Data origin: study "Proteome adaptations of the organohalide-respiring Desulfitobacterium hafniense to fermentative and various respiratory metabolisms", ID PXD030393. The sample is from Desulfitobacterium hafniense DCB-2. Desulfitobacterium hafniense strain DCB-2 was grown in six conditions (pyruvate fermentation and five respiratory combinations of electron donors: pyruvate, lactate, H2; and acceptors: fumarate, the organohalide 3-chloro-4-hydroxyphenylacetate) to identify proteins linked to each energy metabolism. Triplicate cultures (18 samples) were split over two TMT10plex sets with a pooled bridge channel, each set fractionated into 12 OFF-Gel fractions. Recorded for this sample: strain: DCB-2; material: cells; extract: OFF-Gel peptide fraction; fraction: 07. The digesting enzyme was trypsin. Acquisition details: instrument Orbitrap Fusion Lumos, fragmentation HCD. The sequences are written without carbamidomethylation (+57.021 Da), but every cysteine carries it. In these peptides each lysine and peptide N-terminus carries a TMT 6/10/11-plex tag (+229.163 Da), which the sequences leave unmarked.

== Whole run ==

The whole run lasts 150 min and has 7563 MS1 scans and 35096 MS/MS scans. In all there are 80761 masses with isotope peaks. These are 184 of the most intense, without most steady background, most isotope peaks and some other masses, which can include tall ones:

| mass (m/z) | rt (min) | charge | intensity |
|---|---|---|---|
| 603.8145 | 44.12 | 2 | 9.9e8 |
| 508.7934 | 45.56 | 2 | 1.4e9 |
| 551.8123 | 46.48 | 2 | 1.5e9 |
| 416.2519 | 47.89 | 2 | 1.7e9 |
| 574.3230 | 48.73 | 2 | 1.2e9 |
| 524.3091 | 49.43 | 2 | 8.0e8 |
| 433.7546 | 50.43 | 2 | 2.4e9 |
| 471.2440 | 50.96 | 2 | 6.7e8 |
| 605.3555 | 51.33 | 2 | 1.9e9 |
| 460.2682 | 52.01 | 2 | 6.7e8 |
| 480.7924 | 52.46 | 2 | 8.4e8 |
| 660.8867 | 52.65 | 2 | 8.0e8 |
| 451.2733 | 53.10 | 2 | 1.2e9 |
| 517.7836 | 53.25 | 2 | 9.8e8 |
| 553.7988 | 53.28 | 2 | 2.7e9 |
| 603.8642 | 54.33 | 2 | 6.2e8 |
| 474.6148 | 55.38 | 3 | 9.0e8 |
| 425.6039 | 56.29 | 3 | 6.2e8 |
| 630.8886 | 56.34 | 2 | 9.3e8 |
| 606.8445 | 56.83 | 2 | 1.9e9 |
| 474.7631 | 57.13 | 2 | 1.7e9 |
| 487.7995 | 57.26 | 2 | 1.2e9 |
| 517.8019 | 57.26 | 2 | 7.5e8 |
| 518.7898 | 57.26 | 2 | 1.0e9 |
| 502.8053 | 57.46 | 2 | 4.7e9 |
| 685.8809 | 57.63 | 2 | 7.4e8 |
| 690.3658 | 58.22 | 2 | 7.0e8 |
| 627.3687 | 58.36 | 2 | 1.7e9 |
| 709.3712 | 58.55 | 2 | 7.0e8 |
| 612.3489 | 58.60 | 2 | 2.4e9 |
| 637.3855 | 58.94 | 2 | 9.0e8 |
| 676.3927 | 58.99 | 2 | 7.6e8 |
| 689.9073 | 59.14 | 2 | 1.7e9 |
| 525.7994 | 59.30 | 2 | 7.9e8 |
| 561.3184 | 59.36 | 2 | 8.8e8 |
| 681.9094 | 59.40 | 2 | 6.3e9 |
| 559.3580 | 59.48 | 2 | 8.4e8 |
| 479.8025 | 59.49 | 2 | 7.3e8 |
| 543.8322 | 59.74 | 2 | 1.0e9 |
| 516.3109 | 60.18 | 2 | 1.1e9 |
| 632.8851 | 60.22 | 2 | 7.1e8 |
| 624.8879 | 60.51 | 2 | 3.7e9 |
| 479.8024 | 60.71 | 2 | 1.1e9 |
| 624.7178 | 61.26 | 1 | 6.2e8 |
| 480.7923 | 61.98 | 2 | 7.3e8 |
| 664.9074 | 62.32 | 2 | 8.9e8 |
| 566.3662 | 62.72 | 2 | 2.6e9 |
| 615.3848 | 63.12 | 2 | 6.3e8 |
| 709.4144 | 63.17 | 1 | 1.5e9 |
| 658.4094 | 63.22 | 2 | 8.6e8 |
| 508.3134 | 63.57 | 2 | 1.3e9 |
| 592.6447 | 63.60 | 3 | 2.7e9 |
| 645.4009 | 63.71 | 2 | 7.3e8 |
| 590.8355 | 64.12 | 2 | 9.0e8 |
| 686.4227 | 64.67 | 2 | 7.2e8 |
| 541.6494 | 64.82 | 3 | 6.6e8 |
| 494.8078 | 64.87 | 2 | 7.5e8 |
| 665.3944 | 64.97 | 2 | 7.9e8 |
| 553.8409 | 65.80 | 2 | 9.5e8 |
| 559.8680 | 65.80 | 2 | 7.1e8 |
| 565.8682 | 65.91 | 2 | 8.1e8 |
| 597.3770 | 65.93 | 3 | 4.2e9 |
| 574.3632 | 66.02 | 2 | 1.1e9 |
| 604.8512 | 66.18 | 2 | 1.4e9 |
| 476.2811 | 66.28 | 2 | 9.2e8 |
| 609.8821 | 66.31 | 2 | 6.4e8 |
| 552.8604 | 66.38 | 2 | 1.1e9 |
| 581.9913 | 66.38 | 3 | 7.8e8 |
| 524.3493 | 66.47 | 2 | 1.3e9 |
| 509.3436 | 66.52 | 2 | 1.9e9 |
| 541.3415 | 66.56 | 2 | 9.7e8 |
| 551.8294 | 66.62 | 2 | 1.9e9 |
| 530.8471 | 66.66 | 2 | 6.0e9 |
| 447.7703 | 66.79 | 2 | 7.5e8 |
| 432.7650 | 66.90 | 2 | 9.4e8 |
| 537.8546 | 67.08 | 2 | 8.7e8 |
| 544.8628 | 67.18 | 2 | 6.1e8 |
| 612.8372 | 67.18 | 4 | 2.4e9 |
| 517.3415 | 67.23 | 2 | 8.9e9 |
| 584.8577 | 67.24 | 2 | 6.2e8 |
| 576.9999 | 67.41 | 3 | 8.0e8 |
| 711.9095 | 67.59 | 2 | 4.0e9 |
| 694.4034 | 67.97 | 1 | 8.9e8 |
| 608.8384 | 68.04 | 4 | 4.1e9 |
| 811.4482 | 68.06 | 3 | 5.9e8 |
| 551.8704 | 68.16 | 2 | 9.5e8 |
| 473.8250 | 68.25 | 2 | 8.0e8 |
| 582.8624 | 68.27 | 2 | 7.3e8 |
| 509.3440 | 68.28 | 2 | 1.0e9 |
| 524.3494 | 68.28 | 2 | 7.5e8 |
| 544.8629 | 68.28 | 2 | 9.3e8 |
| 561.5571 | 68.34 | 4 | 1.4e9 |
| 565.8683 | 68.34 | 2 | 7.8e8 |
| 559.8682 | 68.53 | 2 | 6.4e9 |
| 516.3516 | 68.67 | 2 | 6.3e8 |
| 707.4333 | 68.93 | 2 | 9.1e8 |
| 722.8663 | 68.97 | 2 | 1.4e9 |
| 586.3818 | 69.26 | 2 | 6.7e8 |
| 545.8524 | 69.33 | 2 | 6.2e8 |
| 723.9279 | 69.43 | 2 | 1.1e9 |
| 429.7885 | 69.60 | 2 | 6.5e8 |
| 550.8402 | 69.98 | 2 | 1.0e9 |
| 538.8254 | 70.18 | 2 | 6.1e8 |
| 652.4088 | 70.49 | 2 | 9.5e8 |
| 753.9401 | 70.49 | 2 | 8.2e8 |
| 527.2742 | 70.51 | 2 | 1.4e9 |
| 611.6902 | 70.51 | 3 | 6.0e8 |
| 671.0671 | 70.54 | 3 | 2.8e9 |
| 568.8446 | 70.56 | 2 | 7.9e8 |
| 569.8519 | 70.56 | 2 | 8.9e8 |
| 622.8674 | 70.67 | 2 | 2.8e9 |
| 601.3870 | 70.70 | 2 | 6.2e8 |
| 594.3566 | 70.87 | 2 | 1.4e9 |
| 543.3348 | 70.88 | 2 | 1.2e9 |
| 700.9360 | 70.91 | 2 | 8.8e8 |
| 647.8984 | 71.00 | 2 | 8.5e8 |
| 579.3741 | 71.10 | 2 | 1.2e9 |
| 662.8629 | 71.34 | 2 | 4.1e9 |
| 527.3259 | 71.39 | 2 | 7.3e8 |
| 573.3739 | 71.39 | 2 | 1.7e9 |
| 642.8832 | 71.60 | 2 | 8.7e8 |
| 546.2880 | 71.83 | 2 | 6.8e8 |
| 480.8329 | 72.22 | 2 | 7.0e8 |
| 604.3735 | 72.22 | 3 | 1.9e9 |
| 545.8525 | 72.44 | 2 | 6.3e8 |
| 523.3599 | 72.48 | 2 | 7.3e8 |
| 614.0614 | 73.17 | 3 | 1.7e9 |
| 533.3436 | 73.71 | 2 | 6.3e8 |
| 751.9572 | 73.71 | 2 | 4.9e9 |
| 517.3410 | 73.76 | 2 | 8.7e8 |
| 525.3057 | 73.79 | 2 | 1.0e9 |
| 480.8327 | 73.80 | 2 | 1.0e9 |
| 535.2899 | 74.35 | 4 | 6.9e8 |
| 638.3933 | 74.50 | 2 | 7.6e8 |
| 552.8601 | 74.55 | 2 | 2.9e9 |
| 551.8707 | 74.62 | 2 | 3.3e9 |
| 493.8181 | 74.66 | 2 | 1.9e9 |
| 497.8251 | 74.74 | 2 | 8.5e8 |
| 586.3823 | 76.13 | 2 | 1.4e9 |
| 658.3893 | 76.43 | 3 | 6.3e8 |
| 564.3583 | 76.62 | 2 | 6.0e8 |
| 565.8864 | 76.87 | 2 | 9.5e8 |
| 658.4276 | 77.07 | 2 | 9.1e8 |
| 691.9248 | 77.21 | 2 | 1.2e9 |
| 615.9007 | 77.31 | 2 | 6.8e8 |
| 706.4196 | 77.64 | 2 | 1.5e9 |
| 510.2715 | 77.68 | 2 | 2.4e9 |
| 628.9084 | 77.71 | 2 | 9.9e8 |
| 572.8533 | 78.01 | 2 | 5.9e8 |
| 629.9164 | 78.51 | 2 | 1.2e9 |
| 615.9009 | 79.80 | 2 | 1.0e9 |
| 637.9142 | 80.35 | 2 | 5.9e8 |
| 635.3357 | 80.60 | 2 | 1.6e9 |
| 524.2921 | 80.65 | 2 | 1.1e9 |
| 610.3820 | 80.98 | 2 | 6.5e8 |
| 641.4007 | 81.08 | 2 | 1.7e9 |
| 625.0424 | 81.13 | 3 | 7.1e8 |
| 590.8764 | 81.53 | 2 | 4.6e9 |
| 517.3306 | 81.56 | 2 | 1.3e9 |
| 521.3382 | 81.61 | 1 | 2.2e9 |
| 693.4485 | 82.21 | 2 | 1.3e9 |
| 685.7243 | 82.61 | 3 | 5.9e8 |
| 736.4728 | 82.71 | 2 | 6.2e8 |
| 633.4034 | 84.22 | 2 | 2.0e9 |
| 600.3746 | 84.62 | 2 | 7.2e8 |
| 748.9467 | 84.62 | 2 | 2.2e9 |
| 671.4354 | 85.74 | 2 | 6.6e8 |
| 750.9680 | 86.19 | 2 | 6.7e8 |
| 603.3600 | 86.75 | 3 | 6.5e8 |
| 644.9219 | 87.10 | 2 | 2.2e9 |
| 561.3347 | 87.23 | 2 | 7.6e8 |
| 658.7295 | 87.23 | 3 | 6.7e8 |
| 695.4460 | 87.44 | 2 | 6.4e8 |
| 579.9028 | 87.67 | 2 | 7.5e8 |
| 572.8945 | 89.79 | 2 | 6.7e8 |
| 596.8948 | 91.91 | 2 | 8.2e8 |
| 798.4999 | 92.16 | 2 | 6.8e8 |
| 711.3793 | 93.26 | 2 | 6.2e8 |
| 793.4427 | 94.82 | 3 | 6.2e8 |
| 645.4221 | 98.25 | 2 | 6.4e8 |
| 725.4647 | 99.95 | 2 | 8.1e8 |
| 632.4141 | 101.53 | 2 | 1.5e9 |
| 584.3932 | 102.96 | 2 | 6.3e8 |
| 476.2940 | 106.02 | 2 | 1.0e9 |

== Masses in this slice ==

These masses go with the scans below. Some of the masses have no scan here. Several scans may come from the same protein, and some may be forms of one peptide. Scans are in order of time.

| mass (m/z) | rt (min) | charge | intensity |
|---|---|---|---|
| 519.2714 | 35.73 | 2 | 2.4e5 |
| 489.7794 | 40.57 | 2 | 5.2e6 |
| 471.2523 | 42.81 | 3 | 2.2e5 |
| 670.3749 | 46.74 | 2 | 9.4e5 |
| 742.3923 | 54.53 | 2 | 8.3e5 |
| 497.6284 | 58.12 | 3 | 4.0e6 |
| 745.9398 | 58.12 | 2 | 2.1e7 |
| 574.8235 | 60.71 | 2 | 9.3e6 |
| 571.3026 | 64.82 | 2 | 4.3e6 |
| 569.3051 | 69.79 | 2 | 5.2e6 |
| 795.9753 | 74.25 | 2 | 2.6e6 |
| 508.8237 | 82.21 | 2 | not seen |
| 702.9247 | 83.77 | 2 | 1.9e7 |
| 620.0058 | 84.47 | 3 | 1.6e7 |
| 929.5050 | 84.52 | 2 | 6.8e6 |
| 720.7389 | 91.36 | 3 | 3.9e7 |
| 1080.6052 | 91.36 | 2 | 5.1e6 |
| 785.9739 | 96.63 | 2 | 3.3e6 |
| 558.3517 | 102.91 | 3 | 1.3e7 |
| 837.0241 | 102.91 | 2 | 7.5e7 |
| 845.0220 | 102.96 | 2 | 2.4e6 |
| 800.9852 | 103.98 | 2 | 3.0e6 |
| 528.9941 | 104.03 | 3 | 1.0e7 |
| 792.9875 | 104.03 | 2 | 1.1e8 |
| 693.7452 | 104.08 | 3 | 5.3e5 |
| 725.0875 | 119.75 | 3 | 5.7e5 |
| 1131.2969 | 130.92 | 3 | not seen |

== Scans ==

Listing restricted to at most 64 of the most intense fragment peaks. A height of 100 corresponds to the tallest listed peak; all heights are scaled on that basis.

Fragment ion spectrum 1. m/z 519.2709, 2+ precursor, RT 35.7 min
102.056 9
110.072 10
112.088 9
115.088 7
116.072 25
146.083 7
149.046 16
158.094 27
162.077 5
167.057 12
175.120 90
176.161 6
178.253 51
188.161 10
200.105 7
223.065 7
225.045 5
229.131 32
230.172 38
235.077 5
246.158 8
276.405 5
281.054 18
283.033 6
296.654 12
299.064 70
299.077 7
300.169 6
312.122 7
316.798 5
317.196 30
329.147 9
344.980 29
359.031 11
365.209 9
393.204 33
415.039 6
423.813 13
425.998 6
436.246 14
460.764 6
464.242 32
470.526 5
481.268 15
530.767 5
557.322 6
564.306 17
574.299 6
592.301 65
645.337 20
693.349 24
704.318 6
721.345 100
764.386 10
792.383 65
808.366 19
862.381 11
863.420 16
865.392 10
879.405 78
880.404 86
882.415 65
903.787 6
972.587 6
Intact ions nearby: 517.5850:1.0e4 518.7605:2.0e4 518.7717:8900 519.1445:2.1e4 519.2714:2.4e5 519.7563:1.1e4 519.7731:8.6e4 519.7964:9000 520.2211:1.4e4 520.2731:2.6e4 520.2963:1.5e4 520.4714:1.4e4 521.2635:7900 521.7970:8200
Peak identities:
| m/z | ion |
|---|---|
| 102.056 | imm E |
| 112.088 | imm R-NH3 |
| 158.094 | y1-NH3 |
| 175.120 | y1 |
| 200.105 | internal-AQ |
| 229.131 | y2-NH3 |
| 230.172 | whole tag |
| 246.158 | y2 |
| 300.169 | y3-NH3 |
| 317.196 | y3 |
| 329.147 | internal-AQE |
| 365.209 | a1 |
| 393.204 | b1 |
| 436.246 | a2 |
| 464.242 | b2 |
| 564.306 | a3 |
| 574.299 | y5 |
| 592.301 | b3 |
| 645.337 | y6 |
| 693.349 | a4 |
| 704.318 | b4-NH3 |
| 721.345 | b4 |
| 764.386 | a5 |
| 792.383 | b5 |
| 863.420 | b6 |
Hits:
- M(diox)AQEAAR (prob. 90%)

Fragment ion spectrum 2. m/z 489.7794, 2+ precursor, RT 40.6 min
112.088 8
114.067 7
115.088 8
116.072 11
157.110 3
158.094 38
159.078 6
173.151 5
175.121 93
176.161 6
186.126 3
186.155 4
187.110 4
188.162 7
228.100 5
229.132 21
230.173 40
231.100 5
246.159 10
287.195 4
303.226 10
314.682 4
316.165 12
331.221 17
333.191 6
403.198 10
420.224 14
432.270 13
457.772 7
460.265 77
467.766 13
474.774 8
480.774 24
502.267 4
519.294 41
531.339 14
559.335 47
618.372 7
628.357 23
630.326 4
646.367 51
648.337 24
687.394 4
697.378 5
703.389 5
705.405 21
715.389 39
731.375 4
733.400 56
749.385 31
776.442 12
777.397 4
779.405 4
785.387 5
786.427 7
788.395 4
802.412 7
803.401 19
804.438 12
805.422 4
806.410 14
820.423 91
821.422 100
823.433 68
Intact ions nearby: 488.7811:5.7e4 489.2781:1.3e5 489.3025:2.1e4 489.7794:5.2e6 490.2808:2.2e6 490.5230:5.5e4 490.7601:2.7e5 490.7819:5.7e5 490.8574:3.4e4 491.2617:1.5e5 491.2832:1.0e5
Peak identities:
| m/z | ion |
|---|---|
| 112.088 | imm R-NH3 |
| 157.110 | y1-H2O |
| 158.094 | y1-NH3 |
| 159.078 | internal-SA |
| 175.121 | y1 |
| 187.110 | internal-VS |
| 229.132 | y2-NH3 |
| 230.173 | whole tag |
| 246.159 | y2 |
| 303.226 | a1 |
| 316.165 | y3-NH3 |
| 331.221 | b1 |
| 333.191 | y3 |
| 403.198 | y4-NH3 |
| 420.224 | y4 |
| 432.270 | a2 |
| 460.265 | b2 |
| 480.774 | precursor-H2O^2 |
| 502.267 | y5-NH3 |
| 519.294 | y5 |
| 531.339 | a3 |
| 559.335 | b3 |
| 618.372 | a4 |
| 628.357 | b4-H2O |
| 630.326 | y6-H2O |
| 646.367 | b4 |
| 648.337 | y6 |
| 705.405 | a5 |
| 715.389 | b5-H2O |
| 733.400 | b5 |
| 776.442 | a6 |
| 786.427 | b6-H2O |
| 804.438 | b6 |
Hits:
- TEVSSAR (prob. 99%)

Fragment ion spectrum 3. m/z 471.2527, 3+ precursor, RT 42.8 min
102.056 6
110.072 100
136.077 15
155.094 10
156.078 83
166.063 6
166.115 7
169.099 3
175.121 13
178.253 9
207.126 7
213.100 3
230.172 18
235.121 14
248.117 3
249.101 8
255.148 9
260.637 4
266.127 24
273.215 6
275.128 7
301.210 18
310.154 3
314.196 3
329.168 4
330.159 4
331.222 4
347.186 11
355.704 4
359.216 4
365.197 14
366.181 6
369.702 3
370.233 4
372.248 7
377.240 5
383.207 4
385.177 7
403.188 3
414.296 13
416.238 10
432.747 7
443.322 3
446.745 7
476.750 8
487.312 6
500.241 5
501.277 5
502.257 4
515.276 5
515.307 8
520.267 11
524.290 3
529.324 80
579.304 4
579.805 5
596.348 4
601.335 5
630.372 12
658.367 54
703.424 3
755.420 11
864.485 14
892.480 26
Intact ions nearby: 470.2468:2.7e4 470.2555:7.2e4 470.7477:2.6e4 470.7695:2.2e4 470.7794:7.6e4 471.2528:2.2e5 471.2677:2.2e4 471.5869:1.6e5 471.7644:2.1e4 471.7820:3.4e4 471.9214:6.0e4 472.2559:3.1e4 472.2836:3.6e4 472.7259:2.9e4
Peak identities:
| m/z | ion |
|---|---|
| 102.056 | imm E |
| 110.072 | imm H |
| 156.078 | y1 |
| 207.126 | internal-PH-CO |
| 230.172 | whole tag |
| 235.121 | internal-PH |
| 255.148 | y2 |
| 260.637 | y4^2 |
| 266.127 | internal-HQ |
| 273.215 | a1 |
| 275.128 | internal-HH |
| 301.210 | b1 |
| 329.168 | y5^2 |
| 365.197 | y3-H2O |
| 366.181 | y3-NH3 |
| 383.207 | y3 |
| 403.188 | internal-HHQ |
| 414.296 | b2 |
| 446.745 | b6^2 |
| 500.241 | internal-PHHQ |
| 502.257 | y4-H2O |
| 515.276 | b7^2 |
| 520.267 | y4 |
| 529.324 | b3 |
| 579.304 | b8^2 |
| 630.372 | a4 |
| 658.367 | b4 |
| 755.420 | b5 |
| 864.485 | a6 |
| 892.480 | b6 |
Hits:
- ALDEPHHQVH (prob. 99%)

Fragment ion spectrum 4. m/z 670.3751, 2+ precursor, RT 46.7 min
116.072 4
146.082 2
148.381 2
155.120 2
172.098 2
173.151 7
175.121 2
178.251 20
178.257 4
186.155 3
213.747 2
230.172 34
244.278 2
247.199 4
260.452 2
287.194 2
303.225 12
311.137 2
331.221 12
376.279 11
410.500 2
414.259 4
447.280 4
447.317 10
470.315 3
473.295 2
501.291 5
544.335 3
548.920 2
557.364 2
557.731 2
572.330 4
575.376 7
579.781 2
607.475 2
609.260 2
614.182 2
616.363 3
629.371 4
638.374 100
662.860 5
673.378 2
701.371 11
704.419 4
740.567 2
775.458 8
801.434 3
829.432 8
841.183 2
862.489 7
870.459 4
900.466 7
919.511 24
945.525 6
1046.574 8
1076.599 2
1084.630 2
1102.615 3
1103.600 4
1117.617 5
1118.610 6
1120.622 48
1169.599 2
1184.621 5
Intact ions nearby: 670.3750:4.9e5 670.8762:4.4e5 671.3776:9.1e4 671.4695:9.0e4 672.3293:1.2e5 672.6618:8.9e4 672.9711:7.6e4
Peak identities:
| m/z | ion |
|---|---|
| 230.172 | whole tag |
| 303.225 | a1 |
| 331.221 | b1 |
| 376.279 | y1 |
| 414.259 | b2-CH4SO |
| 447.317 | y2 |
| 501.291 | b3-CH4SO |
| 557.364 | y3-H2O |
| 572.330 | b4-CH4SO |
| 575.376 | y3 |
| 638.374 | precursor-CH4SO^2 |
| 701.371 | b5-CH4SO |
| 704.419 | y4 |
| 775.458 | y5 |
| 829.432 | b6-CH4SO |
| 862.489 | y6 |
| 900.466 | b7-CH4SO |
| 945.525 | y7-CH4SO |
Hits:
- TM(ox)SAEQAK (prob. 98%)

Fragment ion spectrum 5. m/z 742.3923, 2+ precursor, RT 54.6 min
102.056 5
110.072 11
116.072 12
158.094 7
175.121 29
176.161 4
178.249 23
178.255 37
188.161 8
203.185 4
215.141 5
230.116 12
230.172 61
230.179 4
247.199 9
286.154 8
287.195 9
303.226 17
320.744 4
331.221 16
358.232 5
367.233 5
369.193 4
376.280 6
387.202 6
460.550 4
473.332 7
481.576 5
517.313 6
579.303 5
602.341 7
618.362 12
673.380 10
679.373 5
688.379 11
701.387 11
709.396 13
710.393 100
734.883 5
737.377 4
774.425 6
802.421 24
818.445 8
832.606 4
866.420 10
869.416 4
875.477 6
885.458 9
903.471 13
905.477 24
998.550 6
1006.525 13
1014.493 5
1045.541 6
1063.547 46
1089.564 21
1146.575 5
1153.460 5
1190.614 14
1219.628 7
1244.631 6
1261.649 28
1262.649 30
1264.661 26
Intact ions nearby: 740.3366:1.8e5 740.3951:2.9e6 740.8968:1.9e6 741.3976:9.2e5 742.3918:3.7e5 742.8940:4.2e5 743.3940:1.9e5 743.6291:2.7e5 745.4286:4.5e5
Peak identities:
| m/z | ion |
|---|---|
| 102.056 | imm E |
| 158.094 | y1-NH3 |
| 175.121 | y1 |
| 230.172 | whole tag |
| 286.154 | y2-NH3 |
| 303.226 | a1 |
| 331.221 | b1 |
| 387.202 | y3-NH3 |
| 517.313 | y4 |
| 579.303 | b3 |
| 602.341 | b4-CH4SO |
| 618.362 | y5 |
| 673.380 | b5-CH4SO |
| 710.393 | precursor-CH4SO^2 |
| 737.377 | b5 |
| 802.421 | b6-CH4SO |
| 818.445 | y7 |
| 866.420 | b6 |
| 903.471 | b7-CH4SO |
| 905.477 | y8 |
| 1006.525 | y9 |
| 1089.564 | y10-CH4SO |
Hits:
- TM(ox)TSAETLTQR (prob. 99%)

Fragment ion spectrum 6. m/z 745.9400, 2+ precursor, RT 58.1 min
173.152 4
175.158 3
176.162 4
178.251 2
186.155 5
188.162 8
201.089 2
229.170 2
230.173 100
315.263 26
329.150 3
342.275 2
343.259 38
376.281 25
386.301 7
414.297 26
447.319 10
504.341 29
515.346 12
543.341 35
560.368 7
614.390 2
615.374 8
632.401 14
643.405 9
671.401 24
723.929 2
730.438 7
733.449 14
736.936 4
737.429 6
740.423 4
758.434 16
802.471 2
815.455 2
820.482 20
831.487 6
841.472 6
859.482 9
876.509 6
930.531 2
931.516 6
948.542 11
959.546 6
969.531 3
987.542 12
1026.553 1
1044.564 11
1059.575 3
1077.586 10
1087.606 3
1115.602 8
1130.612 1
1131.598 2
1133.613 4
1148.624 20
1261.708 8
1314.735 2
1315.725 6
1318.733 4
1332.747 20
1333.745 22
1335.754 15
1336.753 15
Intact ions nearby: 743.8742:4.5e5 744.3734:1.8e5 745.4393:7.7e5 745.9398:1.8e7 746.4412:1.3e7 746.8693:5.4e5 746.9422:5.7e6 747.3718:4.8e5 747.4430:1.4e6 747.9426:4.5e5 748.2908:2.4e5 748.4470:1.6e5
Peak identities:
| m/z | ion |
|---|---|
| 201.089 | internal-AE |
| 230.173 | whole tag |
| 315.263 | a1 |
| 329.150 | internal-AEQ |
| 343.259 | b1 |
| 376.281 | y1 |
| 386.301 | a2 |
| 414.297 | b2 |
| 447.319 | y2 |
| 504.341 | y3 |
| 515.346 | a3 |
| 543.341 | b3 |
| 614.390 | y4-H2O |
| 615.374 | y4-NH3 |
| 632.401 | y4 |
| 643.405 | a4 |
| 671.401 | b4 |
| 730.438 | a5 |
| 733.449 | y5 |
| 736.936 | precursor-H2O^2 |
| 737.429 | precursor-NH3^2 |
| 740.423 | b5-H2O |
| 758.434 | b5 |
| 802.471 | y6-H2O |
| 820.482 | y6 |
| 831.487 | a6 |
| 841.472 | b6-H2O |
| 859.482 | b6 |
| 930.531 | y7-H2O |
| 931.516 | y7-NH3 |
| 948.542 | y7 |
| 959.546 | a7 |
| 969.531 | b7-H2O |
| 987.542 | b7 |
| 1026.553 | b8-H2O |
| 1044.564 | b8 |
| 1059.575 | y8-H2O |
| 1077.586 | y8 |
| 1087.606 | a9 |
| 1115.602 | b9 |
| 1130.612 | y9-H2O |
| 1131.598 | y9-NH3 |
| 1148.624 | y9 |
Hits:
- LAEQSTQGAK (prob. 99%)

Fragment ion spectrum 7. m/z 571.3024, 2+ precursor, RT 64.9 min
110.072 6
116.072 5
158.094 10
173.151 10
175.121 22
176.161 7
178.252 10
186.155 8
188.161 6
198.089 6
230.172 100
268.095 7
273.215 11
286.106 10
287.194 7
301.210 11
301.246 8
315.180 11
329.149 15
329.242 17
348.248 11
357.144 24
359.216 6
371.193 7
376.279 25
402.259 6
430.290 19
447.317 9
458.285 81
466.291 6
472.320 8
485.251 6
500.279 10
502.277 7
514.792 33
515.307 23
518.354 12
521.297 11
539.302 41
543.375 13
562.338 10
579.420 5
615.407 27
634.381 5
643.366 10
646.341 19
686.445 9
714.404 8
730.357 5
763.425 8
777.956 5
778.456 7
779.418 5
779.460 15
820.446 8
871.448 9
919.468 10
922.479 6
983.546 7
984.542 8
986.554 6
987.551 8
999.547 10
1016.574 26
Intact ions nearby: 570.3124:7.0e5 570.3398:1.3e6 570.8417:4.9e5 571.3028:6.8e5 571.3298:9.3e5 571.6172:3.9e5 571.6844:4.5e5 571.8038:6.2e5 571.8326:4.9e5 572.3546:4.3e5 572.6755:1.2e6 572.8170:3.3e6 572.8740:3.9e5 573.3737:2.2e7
Peak identities:
| m/z | ion |
|---|---|
| 158.094 | y1-NH3 |
| 175.121 | y1 |
| 230.172 | whole tag |
| 315.180 | y3-CH4SO |
| 521.297 | b2 |
| 539.302 | precursor-CH4SO^2 |
| 634.381 | b3 |
| 763.425 | b4 |
| 820.446 | b5 |
Hits:
- TW(kyn)LEGM(ox)R (prob. 40%)
- none of these (prob. 60%)

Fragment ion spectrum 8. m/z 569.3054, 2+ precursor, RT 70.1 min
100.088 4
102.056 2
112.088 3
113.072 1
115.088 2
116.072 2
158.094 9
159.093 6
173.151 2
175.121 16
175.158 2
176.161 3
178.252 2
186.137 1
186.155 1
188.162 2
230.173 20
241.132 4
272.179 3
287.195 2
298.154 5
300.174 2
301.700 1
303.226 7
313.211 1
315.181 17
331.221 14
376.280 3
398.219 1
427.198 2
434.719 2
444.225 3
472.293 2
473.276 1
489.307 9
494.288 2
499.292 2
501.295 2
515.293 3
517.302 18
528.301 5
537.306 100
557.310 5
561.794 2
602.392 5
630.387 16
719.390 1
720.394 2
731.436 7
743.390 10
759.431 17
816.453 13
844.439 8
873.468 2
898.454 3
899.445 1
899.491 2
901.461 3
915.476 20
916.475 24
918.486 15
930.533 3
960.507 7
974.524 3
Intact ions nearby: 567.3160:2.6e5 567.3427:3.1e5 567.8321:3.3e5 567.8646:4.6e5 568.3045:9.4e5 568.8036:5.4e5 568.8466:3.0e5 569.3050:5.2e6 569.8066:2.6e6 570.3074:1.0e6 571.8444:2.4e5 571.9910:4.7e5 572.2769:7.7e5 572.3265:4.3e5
Peak identities:
| m/z | ion |
|---|---|
| 102.056 | imm E |
| 112.088 | imm R-NH3 |
| 158.094 | y1-NH3 |
| 159.093 | imm W |
| 175.121 | y1 |
| 230.173 | whole tag |
| 303.226 | a1 |
| 315.181 | y3-CH4SO |
| 331.221 | b1 |
| 444.225 | y4-CH4SO |
| 489.307 | a2 |
| 499.292 | b2-H2O |
| 517.302 | b2 |
| 537.306 | precursor-CH4SO^2 |
| 557.310 | y5-CH4SO |
| 602.392 | a3 |
| 630.387 | b3 |
| 731.436 | a4 |
| 743.390 | y6-CH4SO |
| 759.431 | b4 |
| 816.453 | b5 |
| 899.491 | b6-CH4SO |
Hits:
- TWLEGM(ox)R (prob. 85%)
- none of these (prob. 15%)

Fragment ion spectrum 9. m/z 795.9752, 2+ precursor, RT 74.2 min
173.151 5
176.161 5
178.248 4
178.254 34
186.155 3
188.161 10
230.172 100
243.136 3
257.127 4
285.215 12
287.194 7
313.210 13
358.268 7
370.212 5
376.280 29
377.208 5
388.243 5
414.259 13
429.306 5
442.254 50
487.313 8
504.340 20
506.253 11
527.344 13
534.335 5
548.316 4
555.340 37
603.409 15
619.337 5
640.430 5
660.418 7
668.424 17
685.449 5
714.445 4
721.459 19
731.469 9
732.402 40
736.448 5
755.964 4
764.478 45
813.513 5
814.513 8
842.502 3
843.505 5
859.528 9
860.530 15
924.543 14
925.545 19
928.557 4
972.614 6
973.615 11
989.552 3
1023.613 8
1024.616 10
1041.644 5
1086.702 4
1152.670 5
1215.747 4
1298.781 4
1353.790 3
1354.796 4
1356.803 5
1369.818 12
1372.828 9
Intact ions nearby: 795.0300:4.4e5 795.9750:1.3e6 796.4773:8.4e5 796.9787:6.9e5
Peak identities:
| m/z | ion |
|---|---|
| 230.172 | whole tag |
| 358.268 | y1-H2O |
| 370.212 | internal-IQQ |
| 376.280 | y1 |
| 377.208 | b1 |
| 442.254 | b2-CH4SO |
| 487.313 | y2-NH3 |
| 504.340 | y2 |
| 506.253 | b2 |
| 555.340 | b3-CH4SO |
| 603.409 | y3 |
| 619.337 | b3 |
| 668.424 | b4-CH4SO |
| 714.445 | y4-NH3 |
| 731.469 | y4 |
| 842.502 | y5-NH3 |
| 859.528 | y5 |
| 924.543 | b6-CH4SO |
| 972.614 | y6 |
| 1023.613 | b7-CH4SO |
Hits:
- M(ox)EIIQQVQK (prob. 99%)

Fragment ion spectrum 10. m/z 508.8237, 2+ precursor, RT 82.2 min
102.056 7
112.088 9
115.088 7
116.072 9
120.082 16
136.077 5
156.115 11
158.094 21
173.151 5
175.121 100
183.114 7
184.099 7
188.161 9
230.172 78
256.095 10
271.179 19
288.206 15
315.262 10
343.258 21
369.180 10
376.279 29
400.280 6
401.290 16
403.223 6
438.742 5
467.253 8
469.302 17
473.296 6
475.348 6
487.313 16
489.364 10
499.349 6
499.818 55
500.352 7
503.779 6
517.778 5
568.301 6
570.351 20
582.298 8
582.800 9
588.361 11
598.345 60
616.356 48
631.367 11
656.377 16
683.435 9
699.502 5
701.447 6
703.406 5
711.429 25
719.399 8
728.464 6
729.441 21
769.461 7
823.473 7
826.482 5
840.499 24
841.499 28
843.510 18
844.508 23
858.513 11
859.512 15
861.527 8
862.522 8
Peak identities:
| m/z | ion |
|---|---|
| 102.056 | imm E |
| 112.088 | imm R-NH3 |
| 158.094 | y1-NH3 |
| 175.121 | y1 |
| 230.172 | whole tag |
| 271.179 | y2-NH3 |
| 288.206 | y2 |
| 315.262 | a1 |
| 343.258 | b1 |
| 400.280 | b2 |
| 401.290 | y3 |
| 469.302 | b3-H2O |
| 487.313 | b3 |
| 499.818 | precursor-H2O^2 |
| 588.361 | a4 |
| 598.345 | b4-H2O |
| 616.356 | b4 |
| 656.377 | y6-H2O |
| 701.447 | a5 |
| 711.429 | b5-H2O |
| 729.441 | b5 |
Hits:
- IGSEIIR (prob. 99%)

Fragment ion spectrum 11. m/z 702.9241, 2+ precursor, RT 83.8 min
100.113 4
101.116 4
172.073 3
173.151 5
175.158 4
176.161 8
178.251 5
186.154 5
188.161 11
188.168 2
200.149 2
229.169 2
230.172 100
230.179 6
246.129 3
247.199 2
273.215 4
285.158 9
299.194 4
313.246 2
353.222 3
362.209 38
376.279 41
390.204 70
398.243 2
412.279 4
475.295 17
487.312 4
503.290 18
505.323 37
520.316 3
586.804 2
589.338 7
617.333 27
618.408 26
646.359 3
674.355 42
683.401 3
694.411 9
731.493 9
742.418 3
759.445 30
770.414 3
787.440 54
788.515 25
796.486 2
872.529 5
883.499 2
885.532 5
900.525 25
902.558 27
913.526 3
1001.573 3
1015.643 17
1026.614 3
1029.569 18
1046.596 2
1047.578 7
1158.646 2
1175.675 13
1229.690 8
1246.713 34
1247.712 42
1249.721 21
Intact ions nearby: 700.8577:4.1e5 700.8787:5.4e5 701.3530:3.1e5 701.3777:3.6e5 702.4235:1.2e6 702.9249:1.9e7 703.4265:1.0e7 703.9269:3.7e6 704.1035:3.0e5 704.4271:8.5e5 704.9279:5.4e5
Peak identities:
| m/z | ion |
|---|---|
| 172.073 | internal-NG |
| 230.172 | whole tag |
| 285.158 | internal-ING |
| 362.209 | a1 |
| 376.279 | y1 |
| 390.204 | b1 |
| 398.243 | internal-INGL |
| 475.295 | a2 |
| 487.312 | y2-H2O |
| 503.290 | b2 |
| 505.323 | y2 |
| 589.338 | a3 |
| 617.333 | b3 |
| 618.408 | y3 |
| 646.359 | a4 |
| 674.355 | b4 |
| 694.411 | precursor-NH3^2 |
| 731.493 | y4 |
| 759.445 | a5 |
| 770.414 | b5-NH3 |
| 787.440 | b5 |
| 788.515 | y5 |
| 872.529 | a6 |
| 883.499 | b6-NH3 |
| 885.532 | y6-NH3 |
| 900.525 | b6 |
| 902.558 | y6 |
| 1001.573 | a7 |
| 1015.643 | y7 |
| 1029.569 | b7 |
Hits:
- CINGLIEK (prob. 99%)

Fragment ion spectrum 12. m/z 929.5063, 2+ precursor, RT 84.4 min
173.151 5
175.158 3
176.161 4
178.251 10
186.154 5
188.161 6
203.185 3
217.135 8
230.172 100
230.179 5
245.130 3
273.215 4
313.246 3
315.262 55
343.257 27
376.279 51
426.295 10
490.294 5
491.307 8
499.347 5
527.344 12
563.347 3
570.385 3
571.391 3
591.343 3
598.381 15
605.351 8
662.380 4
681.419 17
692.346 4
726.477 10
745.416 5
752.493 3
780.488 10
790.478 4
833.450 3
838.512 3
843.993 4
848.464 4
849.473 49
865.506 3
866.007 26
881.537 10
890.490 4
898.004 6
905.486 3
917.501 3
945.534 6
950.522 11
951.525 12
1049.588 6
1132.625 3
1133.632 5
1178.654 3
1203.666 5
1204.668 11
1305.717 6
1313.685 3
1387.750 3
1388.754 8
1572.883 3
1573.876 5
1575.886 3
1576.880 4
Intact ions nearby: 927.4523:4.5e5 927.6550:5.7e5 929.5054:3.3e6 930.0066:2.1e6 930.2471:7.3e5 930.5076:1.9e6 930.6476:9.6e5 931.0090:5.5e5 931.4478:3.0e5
Peak identities:
| m/z | ion |
|---|---|
| 230.172 | whole tag |
| 315.262 | a1 |
| 343.257 | b1 |
| 376.279 | y1 |
| 426.295 | b2-CH4SO |
| 490.294 | b2 |
| 491.307 | y2 |
| 527.344 | b3-CH4SO |
| 563.347 | a3 |
| 591.343 | b3 |
| 598.381 | b4-CH4SO |
| 605.351 | y3 |
| 662.380 | b4 |
| 745.416 | b5-CH4SO |
| 849.473 | y5 |
| 945.534 | b7-CH4SO |
| 950.522 | y6 |
| 951.525 | y6+i |
| 1049.588 | y7 |
| 1132.625 | y8-CH4SO |
| 1203.666 | y9-CH4SO |
Hits:
- IM(ox)TAM(ox)VTPFNDK (prob. 99%)

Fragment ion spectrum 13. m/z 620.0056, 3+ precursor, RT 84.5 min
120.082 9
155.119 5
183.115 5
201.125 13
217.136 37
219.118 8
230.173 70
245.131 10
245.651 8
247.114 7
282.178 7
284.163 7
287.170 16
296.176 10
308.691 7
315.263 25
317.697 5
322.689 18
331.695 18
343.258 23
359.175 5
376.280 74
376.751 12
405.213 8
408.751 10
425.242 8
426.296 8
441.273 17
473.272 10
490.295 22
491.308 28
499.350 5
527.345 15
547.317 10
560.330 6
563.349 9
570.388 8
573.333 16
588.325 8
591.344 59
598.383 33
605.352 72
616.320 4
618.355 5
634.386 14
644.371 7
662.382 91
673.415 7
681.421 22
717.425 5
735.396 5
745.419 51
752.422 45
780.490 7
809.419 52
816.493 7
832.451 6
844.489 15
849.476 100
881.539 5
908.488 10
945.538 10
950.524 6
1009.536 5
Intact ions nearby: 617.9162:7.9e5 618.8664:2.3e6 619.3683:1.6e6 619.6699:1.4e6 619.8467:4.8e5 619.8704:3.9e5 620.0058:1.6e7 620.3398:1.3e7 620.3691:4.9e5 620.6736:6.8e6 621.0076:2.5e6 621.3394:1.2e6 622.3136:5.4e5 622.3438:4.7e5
The same neutral mass as scan 12, at another charge and at about the same time. Shared peaks include that scan's b2, b3, b4, y1, y2, y3, y5 and y6.
Peak identities:
| m/z | ion |
|---|---|
| 120.082 | imm F |
| 183.115 | internal-VT-H2O |
| 201.125 | internal-VT |
| 217.136 | internal-PF-CO |
| 219.118 | internal-M(ox)V-CO |
| 230.173 | whole tag |
| 245.131 | internal-PF |
| 247.114 | internal-M(ox)V |
| 315.263 | a1 |
| 343.258 | b1 |
| 359.175 | internal-PFN |
| 376.280 | y1 |
| 425.242 | y5^2 |
| 426.296 | b2-CH4SO |
| 490.295 | b2 |
| 491.308 | y2 |
| 527.345 | b3-CH4SO |
| 563.349 | a3 |
| 573.333 | b3-H2O |
| 588.325 | y3-NH3 |
| 591.344 | b3 |
| 598.383 | b4-CH4SO |
| 605.352 | y3 |
| 634.386 | a4 |
| 644.371 | b4-H2O |
| 662.382 | b4 |
| 735.396 | y4-NH3 |
| 745.419 | b5-CH4SO |
| 752.422 | y4 |
| 809.419 | b5 |
| 832.451 | y5-NH3 |
| 844.489 | b6-CH4SO |
| 849.476 | y5 |
| 908.488 | b6 |
| 945.538 | b7-CH4SO |
| 950.524 | y6 |
| 1009.536 | b7 |
Hits:
- IM(ox)TAM(ox)VTPFNDK (prob. 99%)

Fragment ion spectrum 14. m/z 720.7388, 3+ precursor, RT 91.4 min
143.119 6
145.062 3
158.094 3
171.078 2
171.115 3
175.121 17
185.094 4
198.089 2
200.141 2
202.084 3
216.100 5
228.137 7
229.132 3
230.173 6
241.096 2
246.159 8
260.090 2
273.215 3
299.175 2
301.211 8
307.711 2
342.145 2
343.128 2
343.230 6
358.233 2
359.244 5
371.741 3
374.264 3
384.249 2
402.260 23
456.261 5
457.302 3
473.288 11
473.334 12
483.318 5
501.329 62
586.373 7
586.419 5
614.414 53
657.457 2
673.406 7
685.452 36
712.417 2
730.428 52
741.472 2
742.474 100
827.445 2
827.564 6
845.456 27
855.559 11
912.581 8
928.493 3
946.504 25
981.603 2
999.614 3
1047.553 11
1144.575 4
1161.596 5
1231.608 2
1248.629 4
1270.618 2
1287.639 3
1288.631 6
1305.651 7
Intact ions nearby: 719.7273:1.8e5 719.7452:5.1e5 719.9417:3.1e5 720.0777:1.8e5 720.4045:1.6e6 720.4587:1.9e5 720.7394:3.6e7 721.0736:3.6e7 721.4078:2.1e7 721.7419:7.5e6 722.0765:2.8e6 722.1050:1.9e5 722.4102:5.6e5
Peak identities:
| m/z | ion |
|---|---|
| 143.119 | internal-GI-CO |
| 145.062 | internal-GS |
| 158.094 | y1-NH3 |
| 171.115 | internal-GI |
| 175.121 | y1 |
| 198.089 | internal-NT-H2O |
| 200.141 | internal-IN-CO |
| 202.084 | internal-SN |
| 216.100 | internal-NT |
| 228.137 | internal-IN |
| 229.132 | y2-NH3 |
| 230.173 | whole tag |
| 246.159 | y2 |
| 260.090 | internal-DGS |
| 273.215 | a1 |
| 299.175 | internal-NLA |
| 301.211 | b1 |
| 359.244 | y3 |
| 374.264 | a2 |
| 384.249 | b2-H2O |
| 402.260 | b2 |
| 456.261 | y4-NH3 |
| 473.288 | y4 |
| 473.334 | a3 |
| 483.318 | b3-H2O |
| 501.329 | b3 |
| 586.373 | y5 |
| 586.419 | a4 |
| 614.414 | b4 |
| 657.457 | a5 |
| 673.406 | y6 |
| 685.452 | b5 |
| 712.417 | y7-H2O |
| 730.428 | y7 |
| 742.474 | b6 |
| 827.445 | y8-H2O |
| 827.564 | a7 |
| 845.456 | y8 |
| 855.559 | b7 |
| 912.581 | b8 |
| 928.493 | y9-H2O |
| 946.504 | y9 |
| 981.603 | b9-H2O |
| 999.614 | b9 |
| 1047.553 | y10 |
| 1144.575 | y11-NH3 |
| 1161.596 | y11 |
| 1231.608 | y12-NH3 |
| 1248.629 | y12 |
| 1287.639 | y13-H2O |
| 1288.631 | y13-NH3 |
| 1305.651 | y13 |
Hits:
- ATVIAGIGSNTTDGSINLAR (prob. 99%)

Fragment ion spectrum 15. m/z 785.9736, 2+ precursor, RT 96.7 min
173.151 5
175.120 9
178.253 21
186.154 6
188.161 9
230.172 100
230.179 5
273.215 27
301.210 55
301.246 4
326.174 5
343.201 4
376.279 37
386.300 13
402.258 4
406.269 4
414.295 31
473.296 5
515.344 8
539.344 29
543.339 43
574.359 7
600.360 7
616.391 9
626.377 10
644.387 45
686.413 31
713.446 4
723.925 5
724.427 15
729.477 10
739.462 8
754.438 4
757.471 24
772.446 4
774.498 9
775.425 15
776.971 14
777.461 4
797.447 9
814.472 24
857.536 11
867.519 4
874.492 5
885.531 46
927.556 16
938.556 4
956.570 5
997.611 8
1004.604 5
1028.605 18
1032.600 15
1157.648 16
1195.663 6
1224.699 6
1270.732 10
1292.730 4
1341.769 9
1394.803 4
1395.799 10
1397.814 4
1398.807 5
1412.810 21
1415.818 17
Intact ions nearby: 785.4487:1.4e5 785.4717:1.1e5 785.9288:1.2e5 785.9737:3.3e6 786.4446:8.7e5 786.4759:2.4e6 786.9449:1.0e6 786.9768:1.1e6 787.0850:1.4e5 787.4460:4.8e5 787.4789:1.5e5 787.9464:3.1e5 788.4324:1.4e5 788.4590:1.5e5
Peak identities:
| m/z | ion |
|---|---|
| 230.172 | whole tag |
| 273.215 | a1 |
| 301.210 | b1 |
| 343.201 | internal-TLQ |
| 376.279 | y1 |
| 386.300 | a2 |
| 414.295 | b2 |
| 515.344 | a3 |
| 539.344 | y2 |
| 543.339 | b3 |
| 616.391 | a4 |
| 626.377 | b4-H2O |
| 644.387 | b4 |
| 686.413 | y3 |
| 729.477 | a5 |
| 739.462 | b5-H2O |
| 757.471 | b5 |
| 776.971 | precursor-H2O^2 |
| 777.461 | precursor-NH3^2 |
| 797.447 | y4-NH3 |
| 814.472 | y4 |
| 857.536 | a6 |
| 867.519 | b6-H2O |
| 885.531 | b6 |
| 927.556 | y5 |
| 1004.604 | a7 |
| 1028.605 | y6 |
| 1032.600 | b7 |
| 1157.648 | y7 |
| 1195.663 | b8 |
| 1270.732 | y8 |
Hits:
- AIETLQFYK (prob. 99%)

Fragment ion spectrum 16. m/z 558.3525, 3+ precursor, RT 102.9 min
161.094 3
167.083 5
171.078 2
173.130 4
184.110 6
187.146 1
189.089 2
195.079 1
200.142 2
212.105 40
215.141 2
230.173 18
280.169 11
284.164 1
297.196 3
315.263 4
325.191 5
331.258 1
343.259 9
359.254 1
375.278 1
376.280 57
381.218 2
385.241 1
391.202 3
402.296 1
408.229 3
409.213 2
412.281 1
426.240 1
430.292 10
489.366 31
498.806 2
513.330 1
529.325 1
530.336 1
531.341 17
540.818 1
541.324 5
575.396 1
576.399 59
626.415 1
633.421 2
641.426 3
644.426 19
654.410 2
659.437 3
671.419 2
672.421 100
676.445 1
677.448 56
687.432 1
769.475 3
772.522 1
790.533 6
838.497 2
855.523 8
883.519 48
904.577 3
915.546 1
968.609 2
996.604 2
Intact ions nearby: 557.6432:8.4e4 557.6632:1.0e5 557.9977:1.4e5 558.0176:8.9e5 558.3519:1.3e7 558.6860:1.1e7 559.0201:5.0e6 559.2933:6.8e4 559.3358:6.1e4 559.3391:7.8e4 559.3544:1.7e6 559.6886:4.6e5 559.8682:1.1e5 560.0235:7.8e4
Peak identities:
| m/z | ion |
|---|---|
| 161.094 | internal-TS-CO |
| 171.078 | internal-TS-H2O |
| 184.110 | internal-PN-CO |
| 187.146 | internal-IT-CO |
| 189.089 | internal-TS |
| 212.105 | internal-PN |
| 215.141 | internal-IT |
| 230.173 | whole tag |
| 315.263 | a1 |
| 325.191 | internal-IPN |
| 343.259 | b1 |
| 359.254 | y1-NH3 |
| 376.280 | y1 |
| 402.296 | a2 |
| 412.281 | b2-H2O |
| 426.240 | internal-PNIT |
| 430.292 | b2 |
| 489.366 | y2 |
| 531.341 | a3 |
| 541.324 | b3-H2O |
| 576.399 | y3 |
| 644.426 | a4 |
| 654.410 | b4-H2O |
| 659.437 | y4-H2O |
| 672.421 | b4 |
| 677.448 | y4 |
| 769.475 | b5 |
| 772.522 | y5-H2O |
| 790.533 | y5 |
| 855.523 | a6 |
| 883.519 | b6 |
| 904.577 | y6 |
| 968.609 | a7 |
| 996.604 | b7 |
Hits:
- LSEIPNITSIK (prob. 99%)

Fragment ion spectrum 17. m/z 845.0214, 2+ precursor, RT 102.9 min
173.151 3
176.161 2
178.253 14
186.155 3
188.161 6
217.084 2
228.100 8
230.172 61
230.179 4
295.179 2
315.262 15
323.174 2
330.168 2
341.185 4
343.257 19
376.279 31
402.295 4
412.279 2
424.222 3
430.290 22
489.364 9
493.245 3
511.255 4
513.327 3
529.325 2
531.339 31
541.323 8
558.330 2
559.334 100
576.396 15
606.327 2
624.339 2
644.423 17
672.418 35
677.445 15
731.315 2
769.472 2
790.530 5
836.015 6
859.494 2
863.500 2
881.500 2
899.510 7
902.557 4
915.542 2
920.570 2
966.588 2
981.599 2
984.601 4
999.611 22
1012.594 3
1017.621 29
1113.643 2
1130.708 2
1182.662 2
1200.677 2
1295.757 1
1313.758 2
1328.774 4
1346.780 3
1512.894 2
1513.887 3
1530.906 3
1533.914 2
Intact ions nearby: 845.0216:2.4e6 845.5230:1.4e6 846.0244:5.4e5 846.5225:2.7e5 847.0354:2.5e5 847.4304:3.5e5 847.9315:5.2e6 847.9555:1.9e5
Peak identities: none made
Hits: no reliable match

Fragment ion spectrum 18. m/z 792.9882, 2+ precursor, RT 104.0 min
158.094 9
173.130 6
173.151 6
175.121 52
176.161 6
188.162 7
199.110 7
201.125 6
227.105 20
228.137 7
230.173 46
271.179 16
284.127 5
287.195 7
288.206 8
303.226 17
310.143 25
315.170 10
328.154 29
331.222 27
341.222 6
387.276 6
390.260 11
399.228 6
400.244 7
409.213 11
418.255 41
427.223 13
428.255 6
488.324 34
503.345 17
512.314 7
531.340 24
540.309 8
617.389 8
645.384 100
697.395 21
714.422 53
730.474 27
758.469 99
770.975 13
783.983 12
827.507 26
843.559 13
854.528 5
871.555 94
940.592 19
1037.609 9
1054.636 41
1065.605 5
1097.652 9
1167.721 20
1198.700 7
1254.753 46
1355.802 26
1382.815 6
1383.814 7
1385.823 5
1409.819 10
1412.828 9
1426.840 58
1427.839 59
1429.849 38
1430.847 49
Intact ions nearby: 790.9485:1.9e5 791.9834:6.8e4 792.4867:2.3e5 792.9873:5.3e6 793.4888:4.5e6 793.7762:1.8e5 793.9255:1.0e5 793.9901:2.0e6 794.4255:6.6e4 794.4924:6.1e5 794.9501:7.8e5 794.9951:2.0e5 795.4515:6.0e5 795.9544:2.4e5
Peak identities:
| m/z | ion |
|---|---|
| 158.094 | y1-NH3 |
| 173.130 | internal-SI-CO |
| 175.121 | y1 |
| 199.110 | internal-PE-CO |
| 201.125 | internal-SI |
| 227.105 | internal-PE |
| 228.137 | internal-IN |
| 230.173 | whole tag |
| 271.179 | y2-NH3 |
| 288.206 | y2 |
| 303.226 | a1 |
| 310.143 | internal-PET-H2O |
| 315.170 | internal-SIN |
| 328.154 | internal-PET |
| 331.222 | b1 |
| 341.222 | internal-INL |
| 387.276 | y3 |
| 390.260 | a2 |
| 400.244 | b2-H2O |
| 418.255 | b2 |
| 427.223 | internal-PETV |
| 428.255 | internal-SINL |
| 488.324 | y4 |
| 503.345 | a3 |
| 531.340 | b3 |
| 540.309 | internal-PETVL |
| 617.389 | a4 |
| 645.384 | b4 |
| 697.395 | y6-NH3 |
| 714.422 | y6 |
| 730.474 | a5 |
| 758.469 | b5 |
| 783.983 | precursor-H2O^2 |
| 827.507 | y7 |
| 843.559 | a6 |
| 854.528 | b6-NH3 |
| 871.555 | b6 |
| 940.592 | y8 |
| 1037.609 | y9-NH3 |
| 1054.636 | y9 |
| 1097.652 | b8 |
| 1167.721 | y10 |
| 1198.700 | b9 |
| 1254.753 | y11 |
Hits:
- TSINLLPETVLR (prob. 99%)

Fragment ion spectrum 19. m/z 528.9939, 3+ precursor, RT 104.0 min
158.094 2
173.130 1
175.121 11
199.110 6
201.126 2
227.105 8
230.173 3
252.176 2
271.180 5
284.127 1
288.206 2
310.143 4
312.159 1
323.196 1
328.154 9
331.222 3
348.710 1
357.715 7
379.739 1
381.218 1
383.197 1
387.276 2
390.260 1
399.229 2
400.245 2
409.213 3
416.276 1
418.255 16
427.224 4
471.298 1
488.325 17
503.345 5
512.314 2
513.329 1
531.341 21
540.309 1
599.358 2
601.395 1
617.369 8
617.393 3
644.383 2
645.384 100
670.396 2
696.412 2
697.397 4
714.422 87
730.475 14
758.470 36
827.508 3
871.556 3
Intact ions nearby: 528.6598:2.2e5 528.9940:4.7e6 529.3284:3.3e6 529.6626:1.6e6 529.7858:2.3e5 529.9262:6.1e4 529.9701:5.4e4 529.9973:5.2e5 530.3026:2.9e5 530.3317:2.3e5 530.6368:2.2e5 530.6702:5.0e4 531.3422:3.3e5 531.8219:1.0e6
The same neutral mass as scan 18, in a different charge state and at about the same time. Recurring here: that scan's b5, b6, y1, y2, y3, y4, y6 and y7.
Peak identities:
| m/z | ion |
|---|---|
| 158.094 | y1-NH3 |
| 173.130 | internal-SI-CO |
| 175.121 | y1 |
| 199.110 | internal-PE-CO |
| 201.126 | internal-SI |
| 227.105 | internal-PE |
| 230.173 | whole tag |
| 271.180 | y2-NH3 |
| 288.206 | y2 |
| 310.143 | internal-PET-H2O |
| 328.154 | internal-PET |
| 331.222 | b1 |
| 348.710 | y6-H2O^2 |
| 357.715 | y6^2 |
| 387.276 | y3 |
| 390.260 | a2 |
| 400.245 | b2-H2O |
| 418.255 | b2 |
| 427.224 | internal-PETV |
| 471.298 | y4-NH3 |
| 488.325 | y4 |
| 503.345 | a3 |
| 513.329 | b3-H2O |
| 531.341 | b3 |
| 540.309 | internal-PETVL |
| 599.358 | y5-H2O |
| 617.369 | y5 |
| 617.393 | a4 |
| 645.384 | b4 |
| 696.412 | y6-H2O |
| 697.397 | y6-NH3 |
| 714.422 | y6 |
| 730.475 | a5 |
| 758.470 | b5 |
| 827.508 | y7 |
| 871.556 | b6 |
Hits:
- TSINLLPETVLR (prob. 99%)

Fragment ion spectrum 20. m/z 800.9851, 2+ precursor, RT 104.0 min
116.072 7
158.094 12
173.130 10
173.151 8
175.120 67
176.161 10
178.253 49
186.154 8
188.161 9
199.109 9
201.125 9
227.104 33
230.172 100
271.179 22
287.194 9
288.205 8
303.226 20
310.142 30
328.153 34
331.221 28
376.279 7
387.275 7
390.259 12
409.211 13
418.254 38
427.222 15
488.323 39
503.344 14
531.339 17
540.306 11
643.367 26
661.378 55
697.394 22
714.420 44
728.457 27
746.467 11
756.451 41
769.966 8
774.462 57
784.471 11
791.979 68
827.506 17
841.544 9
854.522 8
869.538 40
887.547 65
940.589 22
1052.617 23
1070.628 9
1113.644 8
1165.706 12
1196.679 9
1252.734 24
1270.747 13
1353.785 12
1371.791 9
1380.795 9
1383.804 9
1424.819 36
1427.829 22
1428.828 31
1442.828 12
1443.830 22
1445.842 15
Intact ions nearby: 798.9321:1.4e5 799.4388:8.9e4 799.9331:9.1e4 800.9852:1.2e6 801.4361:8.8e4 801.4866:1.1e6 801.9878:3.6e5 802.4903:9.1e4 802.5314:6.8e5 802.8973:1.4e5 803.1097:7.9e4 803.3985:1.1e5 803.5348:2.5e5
Peak identities: none made
Hits: unassigned

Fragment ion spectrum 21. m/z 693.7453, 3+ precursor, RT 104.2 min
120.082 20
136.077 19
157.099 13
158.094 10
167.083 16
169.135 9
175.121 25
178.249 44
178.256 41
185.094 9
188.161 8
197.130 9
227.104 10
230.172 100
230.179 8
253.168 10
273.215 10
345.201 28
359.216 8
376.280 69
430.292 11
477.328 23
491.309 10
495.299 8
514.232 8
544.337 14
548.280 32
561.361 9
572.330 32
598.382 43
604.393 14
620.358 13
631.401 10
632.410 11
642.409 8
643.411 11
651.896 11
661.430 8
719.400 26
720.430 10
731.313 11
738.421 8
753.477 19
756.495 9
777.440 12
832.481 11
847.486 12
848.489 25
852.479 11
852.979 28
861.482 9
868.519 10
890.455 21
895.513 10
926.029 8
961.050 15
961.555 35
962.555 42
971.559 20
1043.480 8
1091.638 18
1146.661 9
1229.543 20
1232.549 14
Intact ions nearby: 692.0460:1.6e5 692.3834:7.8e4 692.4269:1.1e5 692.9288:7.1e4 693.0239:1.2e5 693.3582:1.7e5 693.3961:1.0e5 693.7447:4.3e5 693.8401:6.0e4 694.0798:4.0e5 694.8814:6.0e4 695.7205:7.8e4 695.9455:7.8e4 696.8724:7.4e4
Peak identities:
| m/z | ion |
|---|---|
| 120.082 | imm F |
| 230.172 | whole tag |
| 345.201 | b1 |
| 376.280 | y1 |
| 491.309 | y2 |
| 544.337 | a4 |
| 572.330 | b4 |
| 604.393 | y3 |
| 719.400 | b5 |
| 738.421 | b11^2 |
| 777.440 | y4-NH3 |
| 832.481 | b6 |
| 852.479 | b13^2 |
| 895.513 | y5 |
| 971.559 | b7-NH3 |
| 1091.638 | y7 |
Hits:
- DGGIFLRPVTW(kyn)IDK (prob. 90%)

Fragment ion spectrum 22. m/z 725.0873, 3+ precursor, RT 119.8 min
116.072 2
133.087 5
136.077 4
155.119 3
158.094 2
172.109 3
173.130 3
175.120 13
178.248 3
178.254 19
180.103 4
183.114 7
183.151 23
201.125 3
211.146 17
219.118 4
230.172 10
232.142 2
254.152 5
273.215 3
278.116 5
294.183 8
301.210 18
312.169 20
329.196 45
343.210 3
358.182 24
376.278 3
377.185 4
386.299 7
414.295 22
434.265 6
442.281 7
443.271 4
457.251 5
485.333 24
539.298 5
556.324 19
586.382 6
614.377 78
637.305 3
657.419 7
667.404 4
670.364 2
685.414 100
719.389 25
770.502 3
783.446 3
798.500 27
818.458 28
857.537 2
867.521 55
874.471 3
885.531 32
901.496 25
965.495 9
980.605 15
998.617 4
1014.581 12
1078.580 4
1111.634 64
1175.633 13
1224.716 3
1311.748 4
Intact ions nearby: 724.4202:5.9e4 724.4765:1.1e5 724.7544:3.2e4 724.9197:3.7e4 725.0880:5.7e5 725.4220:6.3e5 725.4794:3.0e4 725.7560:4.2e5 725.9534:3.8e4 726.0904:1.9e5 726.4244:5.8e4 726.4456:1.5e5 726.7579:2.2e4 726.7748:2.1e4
Peak identities:
| m/z | ion |
|---|---|
| 136.077 | imm Y |
| 158.094 | y1-NH3 |
| 173.130 | internal-IS-CO |
| 175.120 | y1 |
| 183.114 | internal-IS-H2O |
| 183.151 | internal-LP-CO |
| 201.125 | internal-IS |
| 211.146 | internal-LP |
| 230.172 | whole tag |
| 232.142 | y2 |
| 273.215 | a1 |
| 278.116 | internal-YN |
| 301.210 | b1 |
| 312.169 | y3-NH3 |
| 329.196 | y3 |
| 358.182 | internal-PLM(ox) |
| 377.185 | internal-VYN |
| 386.299 | a2 |
| 414.295 | b2 |
| 442.281 | y4 |
| 457.251 | internal-PLM(ox)V |
| 485.333 | b3 |
| 539.298 | y5-NH3 |
| 556.324 | y5 |
| 586.382 | a4 |
| 614.377 | b4 |
| 657.419 | a5 |
| 667.404 | b5-H2O |
| 685.414 | b5 |
| 719.389 | y6 |
| 770.502 | a6 |
| 798.500 | b6 |
| 818.458 | y7 |
| 857.537 | a7 |
| 867.521 | b7-H2O |
| 885.531 | b7 |
| 901.496 | y8-CH4SO |
| 965.495 | y8 |
| 980.605 | b8-H2O |
| 998.617 | b8 |
| 1014.581 | y9-CH4SO |
| 1078.580 | y9 |
| 1111.634 | y10-CH4SO |
| 1175.633 | y10 |
| 1224.716 | y11-CH4SO |
| 1311.748 | y12-CH4SO |
Hits:
- AIAEAISLPLM(ox)VYNIPGR (prob. 99%)

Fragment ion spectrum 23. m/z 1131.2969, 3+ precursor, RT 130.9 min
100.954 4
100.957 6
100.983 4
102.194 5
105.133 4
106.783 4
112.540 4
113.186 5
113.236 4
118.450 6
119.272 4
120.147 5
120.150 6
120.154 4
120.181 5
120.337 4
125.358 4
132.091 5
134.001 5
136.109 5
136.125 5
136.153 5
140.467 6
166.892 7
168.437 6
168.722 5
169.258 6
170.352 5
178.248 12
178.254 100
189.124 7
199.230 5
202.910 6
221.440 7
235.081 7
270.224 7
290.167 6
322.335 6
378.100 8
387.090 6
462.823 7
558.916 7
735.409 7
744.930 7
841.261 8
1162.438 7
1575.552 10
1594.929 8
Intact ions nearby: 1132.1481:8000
Peak identities: none made
Hits: unidentified

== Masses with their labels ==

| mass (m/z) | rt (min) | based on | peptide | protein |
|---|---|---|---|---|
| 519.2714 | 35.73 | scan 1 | M(diox)AQEAAR | Methyl-accepting chemotaxis sensory transducer (B8FVN3) |
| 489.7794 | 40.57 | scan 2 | TEVSSAR | Methyl-accepting chemotaxis sensory transducer (B8FVN3) |
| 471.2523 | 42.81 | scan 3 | ALDEPHHQVH | Methyl-accepting chemotaxis sensory transducer (B8FVN3) |
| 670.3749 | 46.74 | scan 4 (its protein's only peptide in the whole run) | TM(ox)SAEQAK | Propeptide PepSY amd peptidase M4 (B8G0A7) (rests on one peptide) |
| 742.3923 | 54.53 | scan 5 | TM(ox)TSAETLTQR | recF |
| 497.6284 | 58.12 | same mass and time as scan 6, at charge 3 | LAEQSTQGAK | Methyl-accepting chemotaxis sensory transducer (B8FVN3) |
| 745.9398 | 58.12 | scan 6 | LAEQSTQGAK | Methyl-accepting chemotaxis sensory transducer (B8FVN3) |
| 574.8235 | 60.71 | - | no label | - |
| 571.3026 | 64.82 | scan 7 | TW(kyn)LEGM(ox)R (only a guess) | Methyl-accepting chemotaxis sensory transducer (B8FVN3), if the peptide is right |
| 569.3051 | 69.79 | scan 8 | TWLEGM(ox)R | Methyl-accepting chemotaxis sensory transducer (B8FVN3) |
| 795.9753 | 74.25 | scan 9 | M(ox)EIIQQVQK | Transcriptional regulator, AbrB family (B8FV18) |
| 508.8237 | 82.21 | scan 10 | IGSEIIR | recF |
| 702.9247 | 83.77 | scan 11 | CINGLIEK | Methyl-accepting chemotaxis sensory transducer (B8FVN3) |
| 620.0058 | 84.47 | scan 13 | IM(ox)TAM(ox)VTPFNDK | dapA |
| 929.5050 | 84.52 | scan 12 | IM(ox)TAM(ox)VTPFNDK | dapA |
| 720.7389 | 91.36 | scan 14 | ATVIAGIGSNTTDGSINLAR | dapA |
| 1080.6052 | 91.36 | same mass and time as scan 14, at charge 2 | ATVIAGIGSNTTDGSINLAR | dapA |
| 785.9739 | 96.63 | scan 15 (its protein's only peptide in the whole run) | AIETLQFYK | Ppx/GppA phosphatase (B8FS03) (rests on one peptide) |
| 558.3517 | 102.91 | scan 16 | LSEIPNITSIK | dapA |
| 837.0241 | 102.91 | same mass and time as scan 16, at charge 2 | LSEIPNITSIK | dapA |
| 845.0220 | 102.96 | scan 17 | no label | - |
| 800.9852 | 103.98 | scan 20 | no label | - |
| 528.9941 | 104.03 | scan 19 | TSINLLPETVLR | dapA |
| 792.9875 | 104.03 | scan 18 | TSINLLPETVLR | dapA |
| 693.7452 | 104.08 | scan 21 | DGGIFLRPVTW(kyn)IDK | Transcriptional regulator, AbrB family (B8FV18) |
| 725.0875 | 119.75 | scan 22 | AIAEAISLPLM(ox)VYNIPGR | dapA |
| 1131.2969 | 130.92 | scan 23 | no label | - |

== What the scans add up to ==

- Scans 1, 2, 3, 6, 8 and 11: 6 peptides of Methyl-accepting chemotaxis sensory transducer (Dhaf_4430, B8FVN3). These scans cover residues 56-62, 72-78, 377-386, 583-592, 594-600 and 627-634 of its 641 residues. Scan 7 may belong here too.
- Scans 5 and 10: 2 peptides of DNA replication and repair protein RecF (recF, B8FXW8). These scans cover residues 188-194 and 339-349 of its 365 residues.
- Scans 9 and 21: 2 peptides of Transcriptional regulator, AbrB family (Dhaf_0598, B8FV18). These scans cover residues 1-9 and 36-49 of its 102 residues.
- Scans 12, 13, 14, 16, 18, 19 and 22: 5 peptides of 4-hydroxy-tetrahydrodipicolinate synthase (dapA, B8FQY8). These scans cover residues 6-17, 72-91 and 122-162 of its 291 residues.